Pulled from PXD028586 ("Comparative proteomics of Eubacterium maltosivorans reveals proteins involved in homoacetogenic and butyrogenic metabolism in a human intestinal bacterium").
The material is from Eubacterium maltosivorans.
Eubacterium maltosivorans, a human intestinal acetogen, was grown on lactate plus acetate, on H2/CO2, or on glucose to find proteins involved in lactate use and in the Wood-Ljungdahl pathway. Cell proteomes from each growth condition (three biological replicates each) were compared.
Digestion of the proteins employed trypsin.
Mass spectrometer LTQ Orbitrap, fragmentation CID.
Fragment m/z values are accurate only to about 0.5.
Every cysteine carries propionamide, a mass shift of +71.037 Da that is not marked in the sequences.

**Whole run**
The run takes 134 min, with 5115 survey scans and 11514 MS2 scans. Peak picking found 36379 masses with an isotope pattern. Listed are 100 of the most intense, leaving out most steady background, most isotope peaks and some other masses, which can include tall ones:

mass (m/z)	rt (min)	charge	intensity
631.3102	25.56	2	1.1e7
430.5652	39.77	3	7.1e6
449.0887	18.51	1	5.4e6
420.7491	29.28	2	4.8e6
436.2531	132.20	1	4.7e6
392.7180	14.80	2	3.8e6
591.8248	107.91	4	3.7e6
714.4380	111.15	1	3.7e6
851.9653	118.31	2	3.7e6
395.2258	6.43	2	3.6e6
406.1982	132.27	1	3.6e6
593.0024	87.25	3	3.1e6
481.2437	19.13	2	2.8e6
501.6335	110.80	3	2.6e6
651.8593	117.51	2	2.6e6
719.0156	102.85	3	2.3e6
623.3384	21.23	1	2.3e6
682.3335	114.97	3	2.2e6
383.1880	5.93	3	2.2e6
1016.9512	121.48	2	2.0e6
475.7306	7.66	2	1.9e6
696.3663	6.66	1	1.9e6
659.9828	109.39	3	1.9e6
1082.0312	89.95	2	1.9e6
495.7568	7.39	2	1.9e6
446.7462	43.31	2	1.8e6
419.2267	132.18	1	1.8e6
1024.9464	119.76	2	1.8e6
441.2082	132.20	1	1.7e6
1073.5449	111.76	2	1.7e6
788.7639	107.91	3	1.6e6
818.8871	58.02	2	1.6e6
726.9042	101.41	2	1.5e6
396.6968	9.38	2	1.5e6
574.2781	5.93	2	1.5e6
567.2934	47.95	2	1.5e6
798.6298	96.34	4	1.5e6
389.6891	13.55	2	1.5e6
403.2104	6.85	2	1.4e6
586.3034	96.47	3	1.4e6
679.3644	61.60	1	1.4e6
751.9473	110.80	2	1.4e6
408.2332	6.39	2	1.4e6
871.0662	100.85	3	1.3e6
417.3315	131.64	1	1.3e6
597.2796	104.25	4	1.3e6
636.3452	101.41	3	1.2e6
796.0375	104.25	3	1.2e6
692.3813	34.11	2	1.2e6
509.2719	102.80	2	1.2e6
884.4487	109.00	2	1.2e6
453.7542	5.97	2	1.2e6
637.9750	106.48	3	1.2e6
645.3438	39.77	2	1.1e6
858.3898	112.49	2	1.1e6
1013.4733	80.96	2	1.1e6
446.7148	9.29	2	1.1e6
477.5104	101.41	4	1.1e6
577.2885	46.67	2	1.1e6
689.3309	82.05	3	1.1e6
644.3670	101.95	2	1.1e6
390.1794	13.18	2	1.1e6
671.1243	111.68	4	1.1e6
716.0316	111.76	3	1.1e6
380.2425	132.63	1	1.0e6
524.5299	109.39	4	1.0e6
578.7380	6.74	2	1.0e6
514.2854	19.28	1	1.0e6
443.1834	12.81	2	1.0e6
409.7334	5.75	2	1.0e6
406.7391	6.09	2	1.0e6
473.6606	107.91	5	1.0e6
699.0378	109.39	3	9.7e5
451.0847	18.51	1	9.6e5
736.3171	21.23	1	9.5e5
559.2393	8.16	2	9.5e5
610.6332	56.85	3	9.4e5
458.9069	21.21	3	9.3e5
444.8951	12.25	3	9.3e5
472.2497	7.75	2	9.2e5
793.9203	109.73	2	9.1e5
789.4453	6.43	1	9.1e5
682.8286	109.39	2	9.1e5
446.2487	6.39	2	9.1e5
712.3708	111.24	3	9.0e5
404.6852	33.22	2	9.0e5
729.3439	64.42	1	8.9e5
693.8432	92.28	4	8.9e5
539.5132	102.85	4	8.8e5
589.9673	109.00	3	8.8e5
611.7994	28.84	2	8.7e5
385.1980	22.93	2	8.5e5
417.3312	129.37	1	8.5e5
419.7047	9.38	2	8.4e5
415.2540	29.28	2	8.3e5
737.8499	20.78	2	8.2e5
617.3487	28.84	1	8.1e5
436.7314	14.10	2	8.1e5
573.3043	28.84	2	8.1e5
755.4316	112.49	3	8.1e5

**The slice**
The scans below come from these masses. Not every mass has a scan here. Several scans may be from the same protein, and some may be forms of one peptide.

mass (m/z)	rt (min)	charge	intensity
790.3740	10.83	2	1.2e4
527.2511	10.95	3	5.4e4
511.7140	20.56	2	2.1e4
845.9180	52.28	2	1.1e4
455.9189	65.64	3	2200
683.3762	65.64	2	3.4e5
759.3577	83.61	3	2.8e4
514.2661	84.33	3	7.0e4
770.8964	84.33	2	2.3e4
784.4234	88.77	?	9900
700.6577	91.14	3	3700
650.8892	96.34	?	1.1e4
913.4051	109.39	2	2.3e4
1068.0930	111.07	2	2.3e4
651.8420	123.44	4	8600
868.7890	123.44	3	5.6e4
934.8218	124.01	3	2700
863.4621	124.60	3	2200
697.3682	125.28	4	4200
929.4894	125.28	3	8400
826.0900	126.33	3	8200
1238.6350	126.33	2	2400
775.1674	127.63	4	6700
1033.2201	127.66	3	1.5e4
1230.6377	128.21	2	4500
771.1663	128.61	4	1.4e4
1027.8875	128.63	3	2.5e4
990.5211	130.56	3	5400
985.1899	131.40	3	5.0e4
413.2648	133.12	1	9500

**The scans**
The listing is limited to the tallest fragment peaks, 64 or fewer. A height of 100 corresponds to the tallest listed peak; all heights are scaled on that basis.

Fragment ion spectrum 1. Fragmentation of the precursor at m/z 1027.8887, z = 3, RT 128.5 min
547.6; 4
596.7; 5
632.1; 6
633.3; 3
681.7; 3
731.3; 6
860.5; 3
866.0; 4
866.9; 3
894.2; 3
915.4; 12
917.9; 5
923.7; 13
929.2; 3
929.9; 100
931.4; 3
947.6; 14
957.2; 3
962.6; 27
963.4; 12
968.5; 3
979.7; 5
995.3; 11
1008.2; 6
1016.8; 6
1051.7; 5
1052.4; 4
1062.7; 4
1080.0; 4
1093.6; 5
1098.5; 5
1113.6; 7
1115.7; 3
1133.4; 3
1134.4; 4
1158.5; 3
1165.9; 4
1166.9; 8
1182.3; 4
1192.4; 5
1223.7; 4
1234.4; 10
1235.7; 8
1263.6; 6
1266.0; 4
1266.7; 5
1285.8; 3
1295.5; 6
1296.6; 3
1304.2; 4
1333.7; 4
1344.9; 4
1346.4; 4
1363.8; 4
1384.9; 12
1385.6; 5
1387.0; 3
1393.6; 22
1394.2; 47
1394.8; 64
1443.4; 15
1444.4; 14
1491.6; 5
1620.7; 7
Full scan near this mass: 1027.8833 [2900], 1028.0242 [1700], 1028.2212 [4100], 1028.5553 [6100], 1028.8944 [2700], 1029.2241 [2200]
Fragment ions:
b15++ 731.3
y16++ 860.5
b19-H2O++ 915.4
y27+++ 929.9
y8 947.6
y28+++ or b10-H2O 962.6
y19++ 995.3
y20++ 1051.7
b11 1093.6
y21++ 1115.7
y10 1133.4
y22++ 1165.9
y11 1234.4
a13 1235.7
b13 1263.6
y24++ 1266.0
y12 1333.7
y27-H2O++ 1384.9
y27++ 1394.2
b28-H2O++ 1394.8
y28++ 1443.4
y15 1620.7
Possible peptides:
#1 VPVPTGSLTQLVAVVEGTVTADQVNEAMKK (confidence 99%)

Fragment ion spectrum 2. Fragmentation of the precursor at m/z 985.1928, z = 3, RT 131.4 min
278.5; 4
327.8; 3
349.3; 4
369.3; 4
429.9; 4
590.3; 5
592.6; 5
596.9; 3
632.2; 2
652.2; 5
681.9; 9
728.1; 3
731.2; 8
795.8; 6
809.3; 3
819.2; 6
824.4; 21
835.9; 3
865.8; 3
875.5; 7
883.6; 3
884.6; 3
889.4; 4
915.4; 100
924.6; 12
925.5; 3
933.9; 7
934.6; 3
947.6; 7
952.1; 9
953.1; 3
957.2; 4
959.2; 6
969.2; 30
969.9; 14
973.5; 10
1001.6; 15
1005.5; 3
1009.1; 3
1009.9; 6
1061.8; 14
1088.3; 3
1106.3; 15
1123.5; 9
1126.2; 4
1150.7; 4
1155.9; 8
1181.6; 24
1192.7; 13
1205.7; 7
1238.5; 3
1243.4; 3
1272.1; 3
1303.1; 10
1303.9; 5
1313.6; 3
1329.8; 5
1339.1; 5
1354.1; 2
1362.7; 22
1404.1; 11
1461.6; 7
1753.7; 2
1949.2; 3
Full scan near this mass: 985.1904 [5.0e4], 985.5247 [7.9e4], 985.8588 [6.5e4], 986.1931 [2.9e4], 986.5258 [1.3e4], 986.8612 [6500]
Relative to scan 1, this peptide measures about 128.09 Da lighter. The peaks in common include that scan's b15++. Moved by the same mass: scan 1's y8 to 819.2 (y7 here), y10 to 1005.5 (y9 here), y11 to 1106.3 (y10 here).
Fragment ions:
b14++ 681.9
b15++ 731.2
b16++ 795.8
y7 819.2
b17++ 824.4
b19-H2O++ 915.4
b19++ 924.6
b21-H2O++ 1001.6
y9 1005.5
y10-H2O 1088.3
y10 1106.3
b23-H2O++ or b23-NH3++ 1123.5
b24++ 1181.6
b12 1192.7
b25++ 1238.5
y25-H2O++ 1272.1
b26++ 1303.1
b14 1362.7
b28++ 1404.1
b15 1461.6
Possible peptides:
#1 VPVPTGSLTQLVAVVEGTVTADQVNEAMK (confidence 90%)

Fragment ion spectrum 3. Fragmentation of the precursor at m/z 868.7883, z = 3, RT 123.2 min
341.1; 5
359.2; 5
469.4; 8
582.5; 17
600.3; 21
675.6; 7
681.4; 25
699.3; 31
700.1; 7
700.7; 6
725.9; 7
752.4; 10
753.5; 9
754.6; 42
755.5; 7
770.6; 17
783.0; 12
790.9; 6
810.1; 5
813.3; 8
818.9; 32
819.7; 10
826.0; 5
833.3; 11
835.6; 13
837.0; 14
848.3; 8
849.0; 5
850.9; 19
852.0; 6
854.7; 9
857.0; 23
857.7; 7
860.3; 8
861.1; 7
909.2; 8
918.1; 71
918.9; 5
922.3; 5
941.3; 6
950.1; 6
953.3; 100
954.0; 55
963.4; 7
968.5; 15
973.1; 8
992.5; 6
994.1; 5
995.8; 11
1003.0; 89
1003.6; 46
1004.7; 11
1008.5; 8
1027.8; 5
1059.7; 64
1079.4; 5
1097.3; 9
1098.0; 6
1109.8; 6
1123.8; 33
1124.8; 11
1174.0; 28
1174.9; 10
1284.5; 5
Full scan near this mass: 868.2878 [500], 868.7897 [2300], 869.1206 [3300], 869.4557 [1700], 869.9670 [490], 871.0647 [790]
Fragment ions:
b4-H2O 341.1
b4 359.2
b6 600.3
y12++ 675.6
b7-H2O 681.4
b7 699.3
y13++ 725.9
b8-H2O 752.4
y14++ 754.6
b8 770.6
y22+++ 783.0
y15++ 818.9
y7 835.6
y17++ 918.1
y18++ 953.3
y8 963.4
b10 968.5
y19-H2O++ 994.1
y19++ 1003.0
y20++ 1059.7
y21++ 1123.8
y22++ 1174.0
Possible peptides:
#1 GSLTQLVAVVEGTVTADQVNEAM(ox)KK (confidence 99%)

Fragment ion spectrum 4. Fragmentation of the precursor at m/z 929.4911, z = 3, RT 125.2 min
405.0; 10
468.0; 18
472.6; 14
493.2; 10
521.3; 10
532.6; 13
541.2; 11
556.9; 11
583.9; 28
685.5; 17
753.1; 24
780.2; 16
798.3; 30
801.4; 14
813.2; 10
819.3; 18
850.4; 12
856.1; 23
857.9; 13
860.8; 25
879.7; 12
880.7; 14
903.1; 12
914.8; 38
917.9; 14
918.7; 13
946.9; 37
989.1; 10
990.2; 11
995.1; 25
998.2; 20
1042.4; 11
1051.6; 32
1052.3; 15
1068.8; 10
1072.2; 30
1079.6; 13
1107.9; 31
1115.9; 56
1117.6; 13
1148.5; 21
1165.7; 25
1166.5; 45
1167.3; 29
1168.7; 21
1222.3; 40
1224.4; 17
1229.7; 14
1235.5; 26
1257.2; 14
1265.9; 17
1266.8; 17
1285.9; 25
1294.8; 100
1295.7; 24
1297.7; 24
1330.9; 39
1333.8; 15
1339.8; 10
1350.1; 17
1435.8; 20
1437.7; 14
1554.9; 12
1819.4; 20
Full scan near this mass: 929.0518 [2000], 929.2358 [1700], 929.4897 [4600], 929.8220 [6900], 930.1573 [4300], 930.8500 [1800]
Compared with scan 1, this peptide measures about 295.19 Da lighter. The peaks in common include scan 1's y16++, y19++, y20++, y21++ and y24++. Shifted by that mass, divided by the ion's charge: scan 1's b11 to 798.3 (b8 here), b15++ to 583.9 (b12++ here).
Fragment ions:
y15+++ 541.2
b12++ 583.9
b8 798.3
y7-H2O 801.4
y7 819.3
y16++ 860.8
y19++ 995.1
y20++ 1051.6
y21++ 1115.9
b12-H2O 1148.5
b12 or y22++ 1166.5
y23++ 1222.3
y24++ 1265.9
y25++ 1294.8
Possible peptides:
#1 PTGSLTQLVAVVEGTVTADQVNEAMKK (confidence 90%)

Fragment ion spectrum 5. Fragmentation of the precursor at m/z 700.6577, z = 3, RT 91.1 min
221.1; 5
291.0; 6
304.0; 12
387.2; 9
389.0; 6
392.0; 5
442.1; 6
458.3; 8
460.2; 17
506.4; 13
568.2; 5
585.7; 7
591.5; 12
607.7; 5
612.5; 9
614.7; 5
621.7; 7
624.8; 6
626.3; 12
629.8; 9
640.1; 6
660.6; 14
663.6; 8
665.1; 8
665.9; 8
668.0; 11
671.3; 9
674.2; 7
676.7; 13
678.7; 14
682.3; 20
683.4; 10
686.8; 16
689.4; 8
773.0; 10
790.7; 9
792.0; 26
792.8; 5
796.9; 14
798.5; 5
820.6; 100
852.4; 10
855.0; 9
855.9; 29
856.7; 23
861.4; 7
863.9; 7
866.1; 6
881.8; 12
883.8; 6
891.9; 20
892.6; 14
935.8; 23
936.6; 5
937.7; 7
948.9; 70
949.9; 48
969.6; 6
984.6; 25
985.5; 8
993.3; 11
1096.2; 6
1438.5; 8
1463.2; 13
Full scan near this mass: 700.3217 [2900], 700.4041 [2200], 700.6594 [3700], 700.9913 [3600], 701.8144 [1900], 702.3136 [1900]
Fragment ions:
b4 389.0
b5 460.2
b13-H2O++ 614.7
y11++ or b14-H2O++ 671.3
y14++ 792.0
y15++ 820.6
y16++ 855.9
y17++ 891.9
y18++ 948.9
y19++ 984.6
Possible peptides:
#1 MADAAGPSGETEEILDHVEK as its M+1 isotope (confidence 90%)

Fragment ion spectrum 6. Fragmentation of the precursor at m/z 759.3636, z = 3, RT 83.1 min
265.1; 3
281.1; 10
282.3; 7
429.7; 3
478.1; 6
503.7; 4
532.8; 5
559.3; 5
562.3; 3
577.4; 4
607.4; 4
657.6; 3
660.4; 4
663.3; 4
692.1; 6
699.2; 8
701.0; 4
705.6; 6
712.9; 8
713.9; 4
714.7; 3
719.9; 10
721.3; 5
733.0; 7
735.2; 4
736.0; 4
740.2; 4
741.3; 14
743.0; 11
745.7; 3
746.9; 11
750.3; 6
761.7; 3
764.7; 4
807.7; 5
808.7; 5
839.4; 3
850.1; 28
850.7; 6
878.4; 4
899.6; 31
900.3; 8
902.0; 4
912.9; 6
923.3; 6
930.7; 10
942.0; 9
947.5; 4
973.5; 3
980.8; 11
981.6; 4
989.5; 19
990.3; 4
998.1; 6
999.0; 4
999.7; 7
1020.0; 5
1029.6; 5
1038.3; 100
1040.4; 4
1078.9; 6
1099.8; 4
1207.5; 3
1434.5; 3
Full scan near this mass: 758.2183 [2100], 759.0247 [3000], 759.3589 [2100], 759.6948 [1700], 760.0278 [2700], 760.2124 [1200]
Fragment ions: nothing assigned
Possible peptides: unassigned

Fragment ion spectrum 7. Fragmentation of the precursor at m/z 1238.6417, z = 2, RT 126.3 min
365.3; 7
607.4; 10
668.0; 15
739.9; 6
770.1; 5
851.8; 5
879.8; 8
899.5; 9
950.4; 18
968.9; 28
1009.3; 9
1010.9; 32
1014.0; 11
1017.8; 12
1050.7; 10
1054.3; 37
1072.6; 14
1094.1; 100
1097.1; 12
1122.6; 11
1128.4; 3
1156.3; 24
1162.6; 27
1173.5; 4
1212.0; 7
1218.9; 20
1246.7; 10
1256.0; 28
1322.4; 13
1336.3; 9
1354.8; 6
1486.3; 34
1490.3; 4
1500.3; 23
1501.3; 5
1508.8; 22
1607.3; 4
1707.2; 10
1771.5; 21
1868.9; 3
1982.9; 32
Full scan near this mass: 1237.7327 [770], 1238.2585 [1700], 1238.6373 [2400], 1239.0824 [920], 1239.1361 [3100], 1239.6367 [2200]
Fragment ions:
y3 365.3
b9-H2O 851.8
y8 950.4
b10 968.9
y20-H2O++ 1050.7
y10 1122.6
b13 1256.0
b14 1354.8
y14 1508.8
y16 1707.2
b19 1868.9
b20 1982.9
Possible peptides:
#1 GSLTQLVAVVEGTVTADQVNEAM(ox)K (confidence 90%)

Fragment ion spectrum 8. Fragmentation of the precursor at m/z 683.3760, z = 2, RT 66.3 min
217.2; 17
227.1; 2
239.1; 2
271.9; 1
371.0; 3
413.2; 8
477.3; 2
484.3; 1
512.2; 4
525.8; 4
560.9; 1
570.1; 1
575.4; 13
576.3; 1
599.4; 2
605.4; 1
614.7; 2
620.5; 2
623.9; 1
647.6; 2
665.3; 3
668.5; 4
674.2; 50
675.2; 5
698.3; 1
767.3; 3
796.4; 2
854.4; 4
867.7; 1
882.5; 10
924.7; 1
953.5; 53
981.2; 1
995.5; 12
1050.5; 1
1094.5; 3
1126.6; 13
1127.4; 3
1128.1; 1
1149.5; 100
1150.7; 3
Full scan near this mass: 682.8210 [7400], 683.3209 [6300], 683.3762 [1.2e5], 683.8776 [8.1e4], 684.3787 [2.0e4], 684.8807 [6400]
Fragment ions:
y2 217.2
y4 413.2
y5 512.2
b11++ 525.8
b12++ 575.4
y6 668.5
precursor-H2O++ 674.2
b8 698.3
y7 796.4
b9 854.4
b10 953.5
b11 1050.5
b12 1149.5
b12 M+1 1150.7
Possible peptides:
#1 GVLDGGAQRVPVPT (confidence 99%)

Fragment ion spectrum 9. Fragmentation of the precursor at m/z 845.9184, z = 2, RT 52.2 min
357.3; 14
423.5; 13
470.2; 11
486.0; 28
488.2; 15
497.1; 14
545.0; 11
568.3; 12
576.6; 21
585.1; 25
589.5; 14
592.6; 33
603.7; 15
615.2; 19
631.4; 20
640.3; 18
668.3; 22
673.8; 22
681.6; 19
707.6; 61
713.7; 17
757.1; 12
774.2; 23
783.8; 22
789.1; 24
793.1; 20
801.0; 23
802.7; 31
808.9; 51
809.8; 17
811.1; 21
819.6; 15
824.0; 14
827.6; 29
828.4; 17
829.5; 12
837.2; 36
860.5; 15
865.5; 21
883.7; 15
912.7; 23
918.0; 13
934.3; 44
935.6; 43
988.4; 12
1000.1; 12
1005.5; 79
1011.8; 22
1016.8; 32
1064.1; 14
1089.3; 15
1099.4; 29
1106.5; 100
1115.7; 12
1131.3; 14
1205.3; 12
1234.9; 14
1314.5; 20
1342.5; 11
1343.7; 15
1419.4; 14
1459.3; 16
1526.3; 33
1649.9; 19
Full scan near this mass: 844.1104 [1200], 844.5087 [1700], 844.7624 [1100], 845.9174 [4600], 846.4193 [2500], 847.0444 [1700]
Fragment ions:
b5 486.0
b6 585.1
b7-H2O 668.3
b8 757.1
precursor-H2O++ 837.2
y8 934.3
y9 1005.5
y10-NH3 1089.3
b11 1099.4
y10 1106.5
y11 1205.3
b13 1342.5
Possible peptides:
#1 VVEGTVTADQVNEAMK (confidence 99%)

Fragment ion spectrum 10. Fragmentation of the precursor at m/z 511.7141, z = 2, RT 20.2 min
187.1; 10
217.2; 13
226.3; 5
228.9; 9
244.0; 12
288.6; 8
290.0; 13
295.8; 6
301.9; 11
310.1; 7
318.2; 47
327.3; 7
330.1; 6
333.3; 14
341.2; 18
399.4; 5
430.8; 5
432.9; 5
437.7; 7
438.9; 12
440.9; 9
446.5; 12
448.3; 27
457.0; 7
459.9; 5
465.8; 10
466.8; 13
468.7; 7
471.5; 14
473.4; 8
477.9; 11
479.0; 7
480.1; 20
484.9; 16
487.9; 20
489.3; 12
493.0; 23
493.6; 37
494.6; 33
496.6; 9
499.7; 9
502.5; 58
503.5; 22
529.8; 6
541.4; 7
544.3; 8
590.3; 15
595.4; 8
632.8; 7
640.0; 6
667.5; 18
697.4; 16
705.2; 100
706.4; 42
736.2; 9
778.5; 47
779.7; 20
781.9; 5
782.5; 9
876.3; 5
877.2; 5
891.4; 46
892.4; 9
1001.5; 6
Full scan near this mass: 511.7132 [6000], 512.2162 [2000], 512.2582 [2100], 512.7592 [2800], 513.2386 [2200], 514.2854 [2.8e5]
Fragment ions:
a2 290.0
y5++ 295.8
b2 318.2
y3 333.3
y7++ 446.5
precursor-H2O++ 502.5
b4-H2O 544.3
y5 590.3
y6 705.2
y6 M+1 706.4
b7 876.3
y7 891.4
y7 M+1 892.4
Possible peptides:
#1 MWDEQGEK (confidence 65%)

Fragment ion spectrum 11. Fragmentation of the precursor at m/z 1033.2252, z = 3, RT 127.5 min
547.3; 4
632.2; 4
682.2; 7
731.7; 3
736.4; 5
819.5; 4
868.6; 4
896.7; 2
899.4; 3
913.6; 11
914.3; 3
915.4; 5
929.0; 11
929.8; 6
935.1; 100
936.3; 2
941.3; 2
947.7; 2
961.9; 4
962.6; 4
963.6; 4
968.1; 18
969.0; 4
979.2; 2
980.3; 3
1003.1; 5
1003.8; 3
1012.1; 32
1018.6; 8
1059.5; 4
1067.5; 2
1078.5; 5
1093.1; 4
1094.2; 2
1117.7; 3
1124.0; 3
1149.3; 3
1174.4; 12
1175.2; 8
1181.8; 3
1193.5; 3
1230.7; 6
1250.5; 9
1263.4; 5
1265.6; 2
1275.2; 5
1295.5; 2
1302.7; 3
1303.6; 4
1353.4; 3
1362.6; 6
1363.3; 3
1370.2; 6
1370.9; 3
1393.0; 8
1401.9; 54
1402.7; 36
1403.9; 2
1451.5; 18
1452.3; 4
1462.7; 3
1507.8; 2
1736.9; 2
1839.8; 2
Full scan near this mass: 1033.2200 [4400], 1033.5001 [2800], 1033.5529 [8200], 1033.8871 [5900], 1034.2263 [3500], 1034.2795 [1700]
Compared with scan 1, the neutral mass is about 16.01 Da heavier. Moved by the same mass, divided by the ion's charge: that scan's y11 to 1250.5, y16++ to 868.6, y19++ to 1003.1, y22++ to 1174.4, y27++ to 1401.9.
Fragment ions:
y6 736.4
y16++ 868.6
y27-H2O+++ 929.0
y27+++ 935.1
b10-H2O 962.6
y28+++ 968.1
y19++ 1003.1
y9 1078.5
y22++ 1174.4
y23++ 1230.7
y11 1250.5
y25++ 1302.7
y26++ 1353.4
y27++ 1401.9
y28++ 1451.5
y14 1507.8
Possible peptides:
#1 VPVPTGSLTQLVAVVEGTVTADQVNEAM(ox)KK (confidence 99%)

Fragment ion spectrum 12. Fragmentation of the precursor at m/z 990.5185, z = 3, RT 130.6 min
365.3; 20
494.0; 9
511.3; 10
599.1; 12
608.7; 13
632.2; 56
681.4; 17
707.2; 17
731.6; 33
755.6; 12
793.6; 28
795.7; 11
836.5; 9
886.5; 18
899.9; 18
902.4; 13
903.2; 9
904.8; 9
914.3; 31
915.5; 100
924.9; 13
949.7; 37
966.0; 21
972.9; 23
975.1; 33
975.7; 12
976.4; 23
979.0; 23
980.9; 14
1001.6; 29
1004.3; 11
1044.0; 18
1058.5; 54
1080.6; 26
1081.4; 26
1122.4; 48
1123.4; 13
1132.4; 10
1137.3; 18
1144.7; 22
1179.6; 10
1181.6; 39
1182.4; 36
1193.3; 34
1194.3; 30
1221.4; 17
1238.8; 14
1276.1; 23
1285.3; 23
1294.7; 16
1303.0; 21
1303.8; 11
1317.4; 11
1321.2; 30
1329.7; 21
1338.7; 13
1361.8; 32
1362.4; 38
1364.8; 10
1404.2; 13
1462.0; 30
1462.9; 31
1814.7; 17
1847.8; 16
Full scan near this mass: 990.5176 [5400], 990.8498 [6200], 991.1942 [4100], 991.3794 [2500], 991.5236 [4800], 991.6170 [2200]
Against scan 2, the neutral mass is about 15.98 Da heavier. The peaks in common include scan 2's b15, b15++, b19++, b24++ and b26++. Shifted by that mass: scan 2's y10 to 1122.4.
Fragment ions:
y4 494.0
y9++ 511.3
y6 707.2
b15++ 731.6
b19-H2O++ 915.5
b19++ 924.9
b20-H2O++ 966.0
b20++ 975.1
b21-H2O++ 1001.6
y9-NH3 1004.3
y10 1122.4
y10 M+1 1123.4
b23++ 1132.4
b24++ 1181.6
y11 1221.4
b25++ or y24++ 1238.8
b26++ 1303.0
b27++ 1338.7
y13-NH3 or b14 1362.4
b15 1462.0
b15 M+1 1462.9
b19 1847.8
Possible peptides:
#1 VPVPTGSLTQLVAVVEGTVTADQVNEAM(ox)K (confidence 90%)

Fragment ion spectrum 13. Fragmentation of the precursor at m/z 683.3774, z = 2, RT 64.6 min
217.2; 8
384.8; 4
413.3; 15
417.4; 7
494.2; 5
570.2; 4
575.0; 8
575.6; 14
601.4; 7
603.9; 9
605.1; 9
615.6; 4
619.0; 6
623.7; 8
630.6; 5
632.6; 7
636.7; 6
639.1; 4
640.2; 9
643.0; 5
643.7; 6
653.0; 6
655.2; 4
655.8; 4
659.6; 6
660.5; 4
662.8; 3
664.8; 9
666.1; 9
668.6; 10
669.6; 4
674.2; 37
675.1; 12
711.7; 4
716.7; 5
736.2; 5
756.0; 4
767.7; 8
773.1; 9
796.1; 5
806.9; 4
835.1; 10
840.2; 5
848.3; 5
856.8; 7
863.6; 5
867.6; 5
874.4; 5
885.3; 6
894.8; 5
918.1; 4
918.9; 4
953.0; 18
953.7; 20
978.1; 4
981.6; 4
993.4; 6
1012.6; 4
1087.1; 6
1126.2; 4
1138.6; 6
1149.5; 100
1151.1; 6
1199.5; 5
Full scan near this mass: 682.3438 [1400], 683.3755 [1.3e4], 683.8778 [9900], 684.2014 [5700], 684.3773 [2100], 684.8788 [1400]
Same precursor as scan 8, but 2 min earlier. Shared peaks include scan 8's b10, b12, b12++, y2, y4 and y6.
Fragment ions:
y2 217.2
y4 413.3
b12++ 575.6
y6 668.6
y6 M+1 669.6
precursor-H2O++ 674.2
y8 867.6
b10 953.7
y10 981.6
b12 1149.5
Possible peptides:
#1 GVLDGGAQRVPVPT (confidence 99%)

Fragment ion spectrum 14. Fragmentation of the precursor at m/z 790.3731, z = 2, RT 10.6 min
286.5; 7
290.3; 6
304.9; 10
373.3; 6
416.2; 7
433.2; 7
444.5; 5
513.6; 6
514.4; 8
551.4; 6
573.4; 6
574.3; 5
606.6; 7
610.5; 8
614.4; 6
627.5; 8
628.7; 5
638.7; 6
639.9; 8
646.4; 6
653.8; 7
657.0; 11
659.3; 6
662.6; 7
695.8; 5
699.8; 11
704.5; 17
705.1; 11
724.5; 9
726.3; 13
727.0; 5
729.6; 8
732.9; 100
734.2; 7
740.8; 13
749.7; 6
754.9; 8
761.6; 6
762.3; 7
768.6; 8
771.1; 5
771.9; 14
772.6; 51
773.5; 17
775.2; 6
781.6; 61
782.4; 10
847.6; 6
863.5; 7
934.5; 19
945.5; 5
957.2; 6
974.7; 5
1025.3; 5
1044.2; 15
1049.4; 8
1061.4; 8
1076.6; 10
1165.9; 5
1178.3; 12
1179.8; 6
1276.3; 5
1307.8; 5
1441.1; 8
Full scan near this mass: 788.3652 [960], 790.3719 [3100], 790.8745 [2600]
Fragment ions:
y3 304.9
y12++ 653.8
y13++ 704.5
y14++ 732.9
y7 734.2
precursor-H2O++ 781.6
y8 863.5
y9 934.5
b9-NH3 957.2
b10-NH3 1044.2
y10 1049.4
b10 1061.4
y11 1178.3
Possible peptides:
#1 DGTKEDAEQSTLGTK (confidence 99%)

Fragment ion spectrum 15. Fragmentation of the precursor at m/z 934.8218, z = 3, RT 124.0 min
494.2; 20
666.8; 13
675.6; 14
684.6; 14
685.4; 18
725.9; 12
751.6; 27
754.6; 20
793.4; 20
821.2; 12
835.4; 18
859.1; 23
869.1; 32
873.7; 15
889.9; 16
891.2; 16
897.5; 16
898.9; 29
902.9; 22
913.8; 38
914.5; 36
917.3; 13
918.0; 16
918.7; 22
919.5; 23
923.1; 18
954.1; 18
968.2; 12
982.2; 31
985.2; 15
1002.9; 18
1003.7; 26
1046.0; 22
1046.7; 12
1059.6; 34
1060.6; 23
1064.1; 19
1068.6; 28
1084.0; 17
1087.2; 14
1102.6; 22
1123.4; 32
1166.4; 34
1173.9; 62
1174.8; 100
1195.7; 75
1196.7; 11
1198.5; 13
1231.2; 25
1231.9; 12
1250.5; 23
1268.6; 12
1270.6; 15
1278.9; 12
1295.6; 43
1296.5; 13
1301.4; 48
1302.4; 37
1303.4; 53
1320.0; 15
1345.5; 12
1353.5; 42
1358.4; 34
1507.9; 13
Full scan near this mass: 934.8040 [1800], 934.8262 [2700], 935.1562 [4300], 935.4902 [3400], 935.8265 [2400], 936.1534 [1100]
Compared with scan 4, this peptide measures about 15.99 Da heavier. Moved by the same mass, divided by the ion's charge: scan 4's y7 to 835.4, y19++ to 1002.9, y20++ to 1059.6, y21++ to 1123.4.
Fragment ions:
b7 685.4
y13++ 725.9
y14++ 754.6
y7 835.4
b9 897.5
y17++ 918.0
y19++ 1002.9
y20++ 1059.6
y21++ 1123.4
b12 1166.4
y22++ 1173.9
y11 1250.5
b13 1295.6
b13 M+1 1296.5
y26++ 1353.5
Possible peptides:
#1 PTGSLTQLVAVVEGTVTADQVNEAM(ox)KK (confidence 99%)

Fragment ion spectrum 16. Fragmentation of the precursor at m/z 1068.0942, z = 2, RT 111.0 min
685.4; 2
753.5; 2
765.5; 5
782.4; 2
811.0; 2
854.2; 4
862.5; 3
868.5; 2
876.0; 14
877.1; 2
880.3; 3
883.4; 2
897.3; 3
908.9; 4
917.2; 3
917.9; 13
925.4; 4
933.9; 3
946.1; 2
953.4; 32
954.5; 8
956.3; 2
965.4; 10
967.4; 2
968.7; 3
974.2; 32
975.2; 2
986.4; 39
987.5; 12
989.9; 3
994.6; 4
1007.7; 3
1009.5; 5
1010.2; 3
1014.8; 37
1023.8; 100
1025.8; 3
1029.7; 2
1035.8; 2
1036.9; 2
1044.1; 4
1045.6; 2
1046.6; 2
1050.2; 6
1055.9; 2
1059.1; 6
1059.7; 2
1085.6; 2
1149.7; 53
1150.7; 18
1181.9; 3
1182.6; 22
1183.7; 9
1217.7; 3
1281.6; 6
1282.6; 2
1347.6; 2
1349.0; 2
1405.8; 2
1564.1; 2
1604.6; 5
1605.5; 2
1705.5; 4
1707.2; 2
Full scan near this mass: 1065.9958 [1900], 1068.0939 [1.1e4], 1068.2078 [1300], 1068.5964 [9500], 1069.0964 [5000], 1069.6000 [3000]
Relative to scan 13, this peptide measures about 769.43 Da heavier. Recurring here: that scan's b10 and b12. Shifted by that mass: that scan's y2 to 986.4 (y10 here), y4 to 1182.6 (y12 here).
Fragment ions:
b9 854.2
y18++ 876.0
b19++ 917.9
a10 925.4
b10 953.4
b10 M+1 954.5
b20-NH3++ or b20-H2O++ 965.4
b20++ 974.2
y10 986.4
y10 M+1 987.5
y20++ 989.9
b21++ 1023.8
precursor-H2O++ 1059.1
y11 1085.6
b12 1149.7
b12 M+1 1150.7
y12 1182.6
y12 M+1 1183.7
y13 1281.6
y13 M+1 1282.6
b14 1347.6
b17 1604.6
b17 M+1 1605.5
Possible peptides:
#1 GVLDGGAQRVPVPTGSLTQLVA (confidence 99%)

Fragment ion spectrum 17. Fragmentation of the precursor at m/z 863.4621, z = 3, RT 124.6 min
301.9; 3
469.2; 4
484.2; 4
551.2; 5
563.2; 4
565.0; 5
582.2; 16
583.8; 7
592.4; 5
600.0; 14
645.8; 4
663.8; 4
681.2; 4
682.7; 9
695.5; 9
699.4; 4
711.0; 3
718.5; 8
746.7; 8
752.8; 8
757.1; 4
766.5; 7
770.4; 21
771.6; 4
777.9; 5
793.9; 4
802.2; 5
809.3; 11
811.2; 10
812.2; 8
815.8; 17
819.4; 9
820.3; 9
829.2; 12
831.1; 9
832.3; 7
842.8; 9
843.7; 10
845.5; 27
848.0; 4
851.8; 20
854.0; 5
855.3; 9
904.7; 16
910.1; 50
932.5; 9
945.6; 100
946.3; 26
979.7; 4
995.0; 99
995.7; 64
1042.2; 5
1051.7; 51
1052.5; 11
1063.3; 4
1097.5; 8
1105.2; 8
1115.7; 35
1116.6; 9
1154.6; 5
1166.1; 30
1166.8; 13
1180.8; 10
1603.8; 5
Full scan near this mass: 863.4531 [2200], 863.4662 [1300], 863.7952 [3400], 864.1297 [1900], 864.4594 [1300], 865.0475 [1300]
Against scan 3, this peptide measures about 15.98 Da lighter. Shared peaks include that scan's b7 and b8. Moved by the same mass, divided by the ion's charge: that scan's y7 to 819.4, y14++ to 746.7, y15++ to 811.2, y17++ to 910.1, y18++ to 945.6.
Fragment ions:
b5-H2O 469.2
b6-H2O 582.2
y19+++ 663.8
b7 699.4
y14++ 746.7
b8 770.4
y22+++ 777.9
y15++ 811.2
y23+++ 815.8
y7 819.4
y17++ 910.1
y18++ 945.6
y19++ 995.0
y20++ 1051.7
b11 1097.5
y21++ 1115.7
b12 1154.6
y22++ 1166.1
y15-NH3 1603.8
Possible peptides:
#1 GSLTQLVAVVEGTVTADQVNEAMKK (confidence 90%)

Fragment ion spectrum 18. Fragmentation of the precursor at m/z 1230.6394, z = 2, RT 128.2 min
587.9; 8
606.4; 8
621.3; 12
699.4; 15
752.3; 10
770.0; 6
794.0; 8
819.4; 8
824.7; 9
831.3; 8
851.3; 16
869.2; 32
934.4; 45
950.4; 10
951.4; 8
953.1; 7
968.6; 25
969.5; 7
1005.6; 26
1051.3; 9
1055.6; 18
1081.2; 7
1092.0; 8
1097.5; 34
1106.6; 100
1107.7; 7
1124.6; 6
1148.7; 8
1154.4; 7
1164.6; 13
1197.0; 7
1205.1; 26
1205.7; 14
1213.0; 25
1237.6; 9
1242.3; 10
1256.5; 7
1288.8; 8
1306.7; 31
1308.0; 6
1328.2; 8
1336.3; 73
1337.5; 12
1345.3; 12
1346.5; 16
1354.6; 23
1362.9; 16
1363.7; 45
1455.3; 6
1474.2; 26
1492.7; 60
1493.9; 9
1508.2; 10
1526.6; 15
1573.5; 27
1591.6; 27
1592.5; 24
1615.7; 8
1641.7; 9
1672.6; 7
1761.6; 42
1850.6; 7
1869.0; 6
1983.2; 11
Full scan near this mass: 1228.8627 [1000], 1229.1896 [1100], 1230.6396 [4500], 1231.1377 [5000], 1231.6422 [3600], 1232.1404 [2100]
Compared with scan 7, this peptide measures about 16.00 Da lighter. Shared peaks include scan 7's b10, b14, b19 and b20. Moved by the same mass: scan 7's y8 to 934.4, y10 to 1106.6, y14 to 1492.7.
Fragment ions:
b7 699.4
b8-H2O 752.3
y7 819.4
b9-H2O 851.3
b9 869.2
y8 934.4
b10-H2O 950.4
b10 968.6
b10 M+1 969.5
y9 1005.6
b11 1097.5
y10 1106.6
y10 M+1 1107.7
b12 1154.4
y11 1205.7
b13-H2O 1237.6
y12 1306.7
y13-NH3 1346.5
b14 1354.6
y13 1363.7
y14 1492.7
b16 1526.6
y15 1591.6
y15 M+1 1592.5
b17 1641.7
y16-H2O 1672.6
y17 1761.6
b19 1869.0
b20 1983.2
Possible peptides:
#1 GSLTQLVAVVEGTVTADQVNEAMK (confidence 99%)

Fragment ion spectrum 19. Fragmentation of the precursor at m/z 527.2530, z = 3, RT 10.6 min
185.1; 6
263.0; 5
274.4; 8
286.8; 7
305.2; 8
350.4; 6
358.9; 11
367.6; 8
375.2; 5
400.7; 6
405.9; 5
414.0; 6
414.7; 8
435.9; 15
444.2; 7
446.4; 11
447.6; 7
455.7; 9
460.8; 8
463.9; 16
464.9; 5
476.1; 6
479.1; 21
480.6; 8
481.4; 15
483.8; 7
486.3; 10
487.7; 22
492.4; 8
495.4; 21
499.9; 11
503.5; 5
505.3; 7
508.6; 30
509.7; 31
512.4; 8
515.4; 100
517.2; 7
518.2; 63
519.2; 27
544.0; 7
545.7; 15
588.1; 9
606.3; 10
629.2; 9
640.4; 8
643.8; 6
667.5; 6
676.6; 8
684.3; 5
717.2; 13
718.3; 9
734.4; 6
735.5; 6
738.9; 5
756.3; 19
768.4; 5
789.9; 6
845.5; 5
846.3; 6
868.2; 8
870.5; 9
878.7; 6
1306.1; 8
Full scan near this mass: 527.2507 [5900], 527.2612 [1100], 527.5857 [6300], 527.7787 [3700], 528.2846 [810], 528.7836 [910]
Fragment ions:
y3 305.2
b7++ or y7-H2O++ 358.9
y7++ 367.6
b8-H2O++ 414.7
b9-NH3++ or b9-H2O++ 479.1
b9++ 487.7
y6-H2O 588.1
y6 606.3
b6-NH3 or b12-H2O++ 629.2
b7 or b14++ 717.2
y7 734.4
b8 846.3
Possible peptides:
#1 DGTKEDAEQSTLGTK (confidence 90%)

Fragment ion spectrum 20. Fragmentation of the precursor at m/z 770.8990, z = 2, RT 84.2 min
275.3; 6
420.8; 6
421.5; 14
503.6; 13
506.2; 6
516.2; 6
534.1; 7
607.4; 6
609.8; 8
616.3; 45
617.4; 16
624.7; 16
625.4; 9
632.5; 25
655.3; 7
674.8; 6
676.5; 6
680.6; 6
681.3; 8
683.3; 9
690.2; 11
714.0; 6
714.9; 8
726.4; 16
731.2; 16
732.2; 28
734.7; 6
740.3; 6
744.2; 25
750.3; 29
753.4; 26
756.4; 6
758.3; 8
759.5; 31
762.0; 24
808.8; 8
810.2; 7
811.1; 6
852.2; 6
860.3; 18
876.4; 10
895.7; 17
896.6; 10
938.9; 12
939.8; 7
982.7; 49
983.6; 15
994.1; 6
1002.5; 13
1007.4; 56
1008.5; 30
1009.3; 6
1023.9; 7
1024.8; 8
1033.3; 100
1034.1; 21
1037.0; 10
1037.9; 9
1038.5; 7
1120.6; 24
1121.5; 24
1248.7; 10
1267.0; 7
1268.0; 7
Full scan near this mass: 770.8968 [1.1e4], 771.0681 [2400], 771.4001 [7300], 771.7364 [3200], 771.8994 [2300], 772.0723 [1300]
Fragment ions:
y2 275.3
a4 506.2
b4-H2O 516.2
b4 534.1
y10++ 624.7
y5 632.5
b5 681.3
y6 731.2
precursor-H2O++ 762.0
b6 810.2
y7 860.3
y8 1007.4
y8 M+1 1008.5
b8 1038.5
y9 1120.6
y10 1248.7
Possible peptides:
#1 YEQIFEVEDLKK (confidence 99%)

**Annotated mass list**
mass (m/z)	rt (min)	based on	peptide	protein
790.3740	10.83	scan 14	DGTKEDAEQSTLGTK	CRISPR-associated protein (A0A4P9CA33)
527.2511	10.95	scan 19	DGTKEDAEQSTLGTK	CRISPR-associated protein (A0A4P9CA33)
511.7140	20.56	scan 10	MWDEQGEK (uncertain)	CRISPR-associated protein (A0A4P9CA33), if the peptide is right
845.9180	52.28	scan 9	VVEGTVTADQVNEAMK	gap
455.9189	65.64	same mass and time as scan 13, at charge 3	GVLDGGAQRVPVPT	gap
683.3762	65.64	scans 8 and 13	GVLDGGAQRVPVPT	gap
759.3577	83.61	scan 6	unassigned	-
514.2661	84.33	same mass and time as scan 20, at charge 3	YEQIFEVEDLKK	CRISPR-associated protein (A0A4P9CA33)
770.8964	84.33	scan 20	YEQIFEVEDLKK	CRISPR-associated protein (A0A4P9CA33)
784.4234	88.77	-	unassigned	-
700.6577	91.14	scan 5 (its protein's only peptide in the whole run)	MADAAGPSGETEEILDHVEK as its M+1 isotope	Uncharacterized protein (A0A4P9C9H5) (rests on one peptide)
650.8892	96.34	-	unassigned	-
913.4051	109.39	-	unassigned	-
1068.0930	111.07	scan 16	GVLDGGAQRVPVPTGSLTQLVA	gap
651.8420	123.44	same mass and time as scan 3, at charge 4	GSLTQLVAVVEGTVTADQVNEAM(ox)KK	gap
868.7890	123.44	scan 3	GSLTQLVAVVEGTVTADQVNEAM(ox)KK	gap
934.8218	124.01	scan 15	PTGSLTQLVAVVEGTVTADQVNEAM(ox)KK	gap
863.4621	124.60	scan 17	GSLTQLVAVVEGTVTADQVNEAMKK	gap
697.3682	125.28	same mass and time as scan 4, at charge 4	PTGSLTQLVAVVEGTVTADQVNEAMKK	gap
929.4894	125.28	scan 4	PTGSLTQLVAVVEGTVTADQVNEAMKK	gap
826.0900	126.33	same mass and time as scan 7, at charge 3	GSLTQLVAVVEGTVTADQVNEAM(ox)K	gap
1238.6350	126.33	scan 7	GSLTQLVAVVEGTVTADQVNEAM(ox)K	gap
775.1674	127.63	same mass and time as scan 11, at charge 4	VPVPTGSLTQLVAVVEGTVTADQVNEAM(ox)KK	gap
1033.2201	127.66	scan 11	VPVPTGSLTQLVAVVEGTVTADQVNEAM(ox)KK	gap
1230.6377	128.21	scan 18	GSLTQLVAVVEGTVTADQVNEAMK	gap
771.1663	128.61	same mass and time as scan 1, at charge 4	VPVPTGSLTQLVAVVEGTVTADQVNEAMKK	gap
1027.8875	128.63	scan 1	VPVPTGSLTQLVAVVEGTVTADQVNEAMKK	gap
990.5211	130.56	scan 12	VPVPTGSLTQLVAVVEGTVTADQVNEAM(ox)K	gap
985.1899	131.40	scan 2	VPVPTGSLTQLVAVVEGTVTADQVNEAMK	gap
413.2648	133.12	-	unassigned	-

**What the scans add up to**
- Scans 1, 2, 3, 4, 7, 8, 9, 11, 12, 13, 15, 16, 17 and 18: 8 peptides of Glyceraldehyde-3-phosphate dehydrogenase (gap, A0A4P9CD46). These scans cover residues 228-266 of its 337 residues.
- Scans 14, 19 and 20: 2 peptides of CRISPR-associated protein (CPZ25_013990, A0A4P9CA33). These scans cover residues 83-94 and 156-170 of its 311 residues. Scan 10 may belong here too.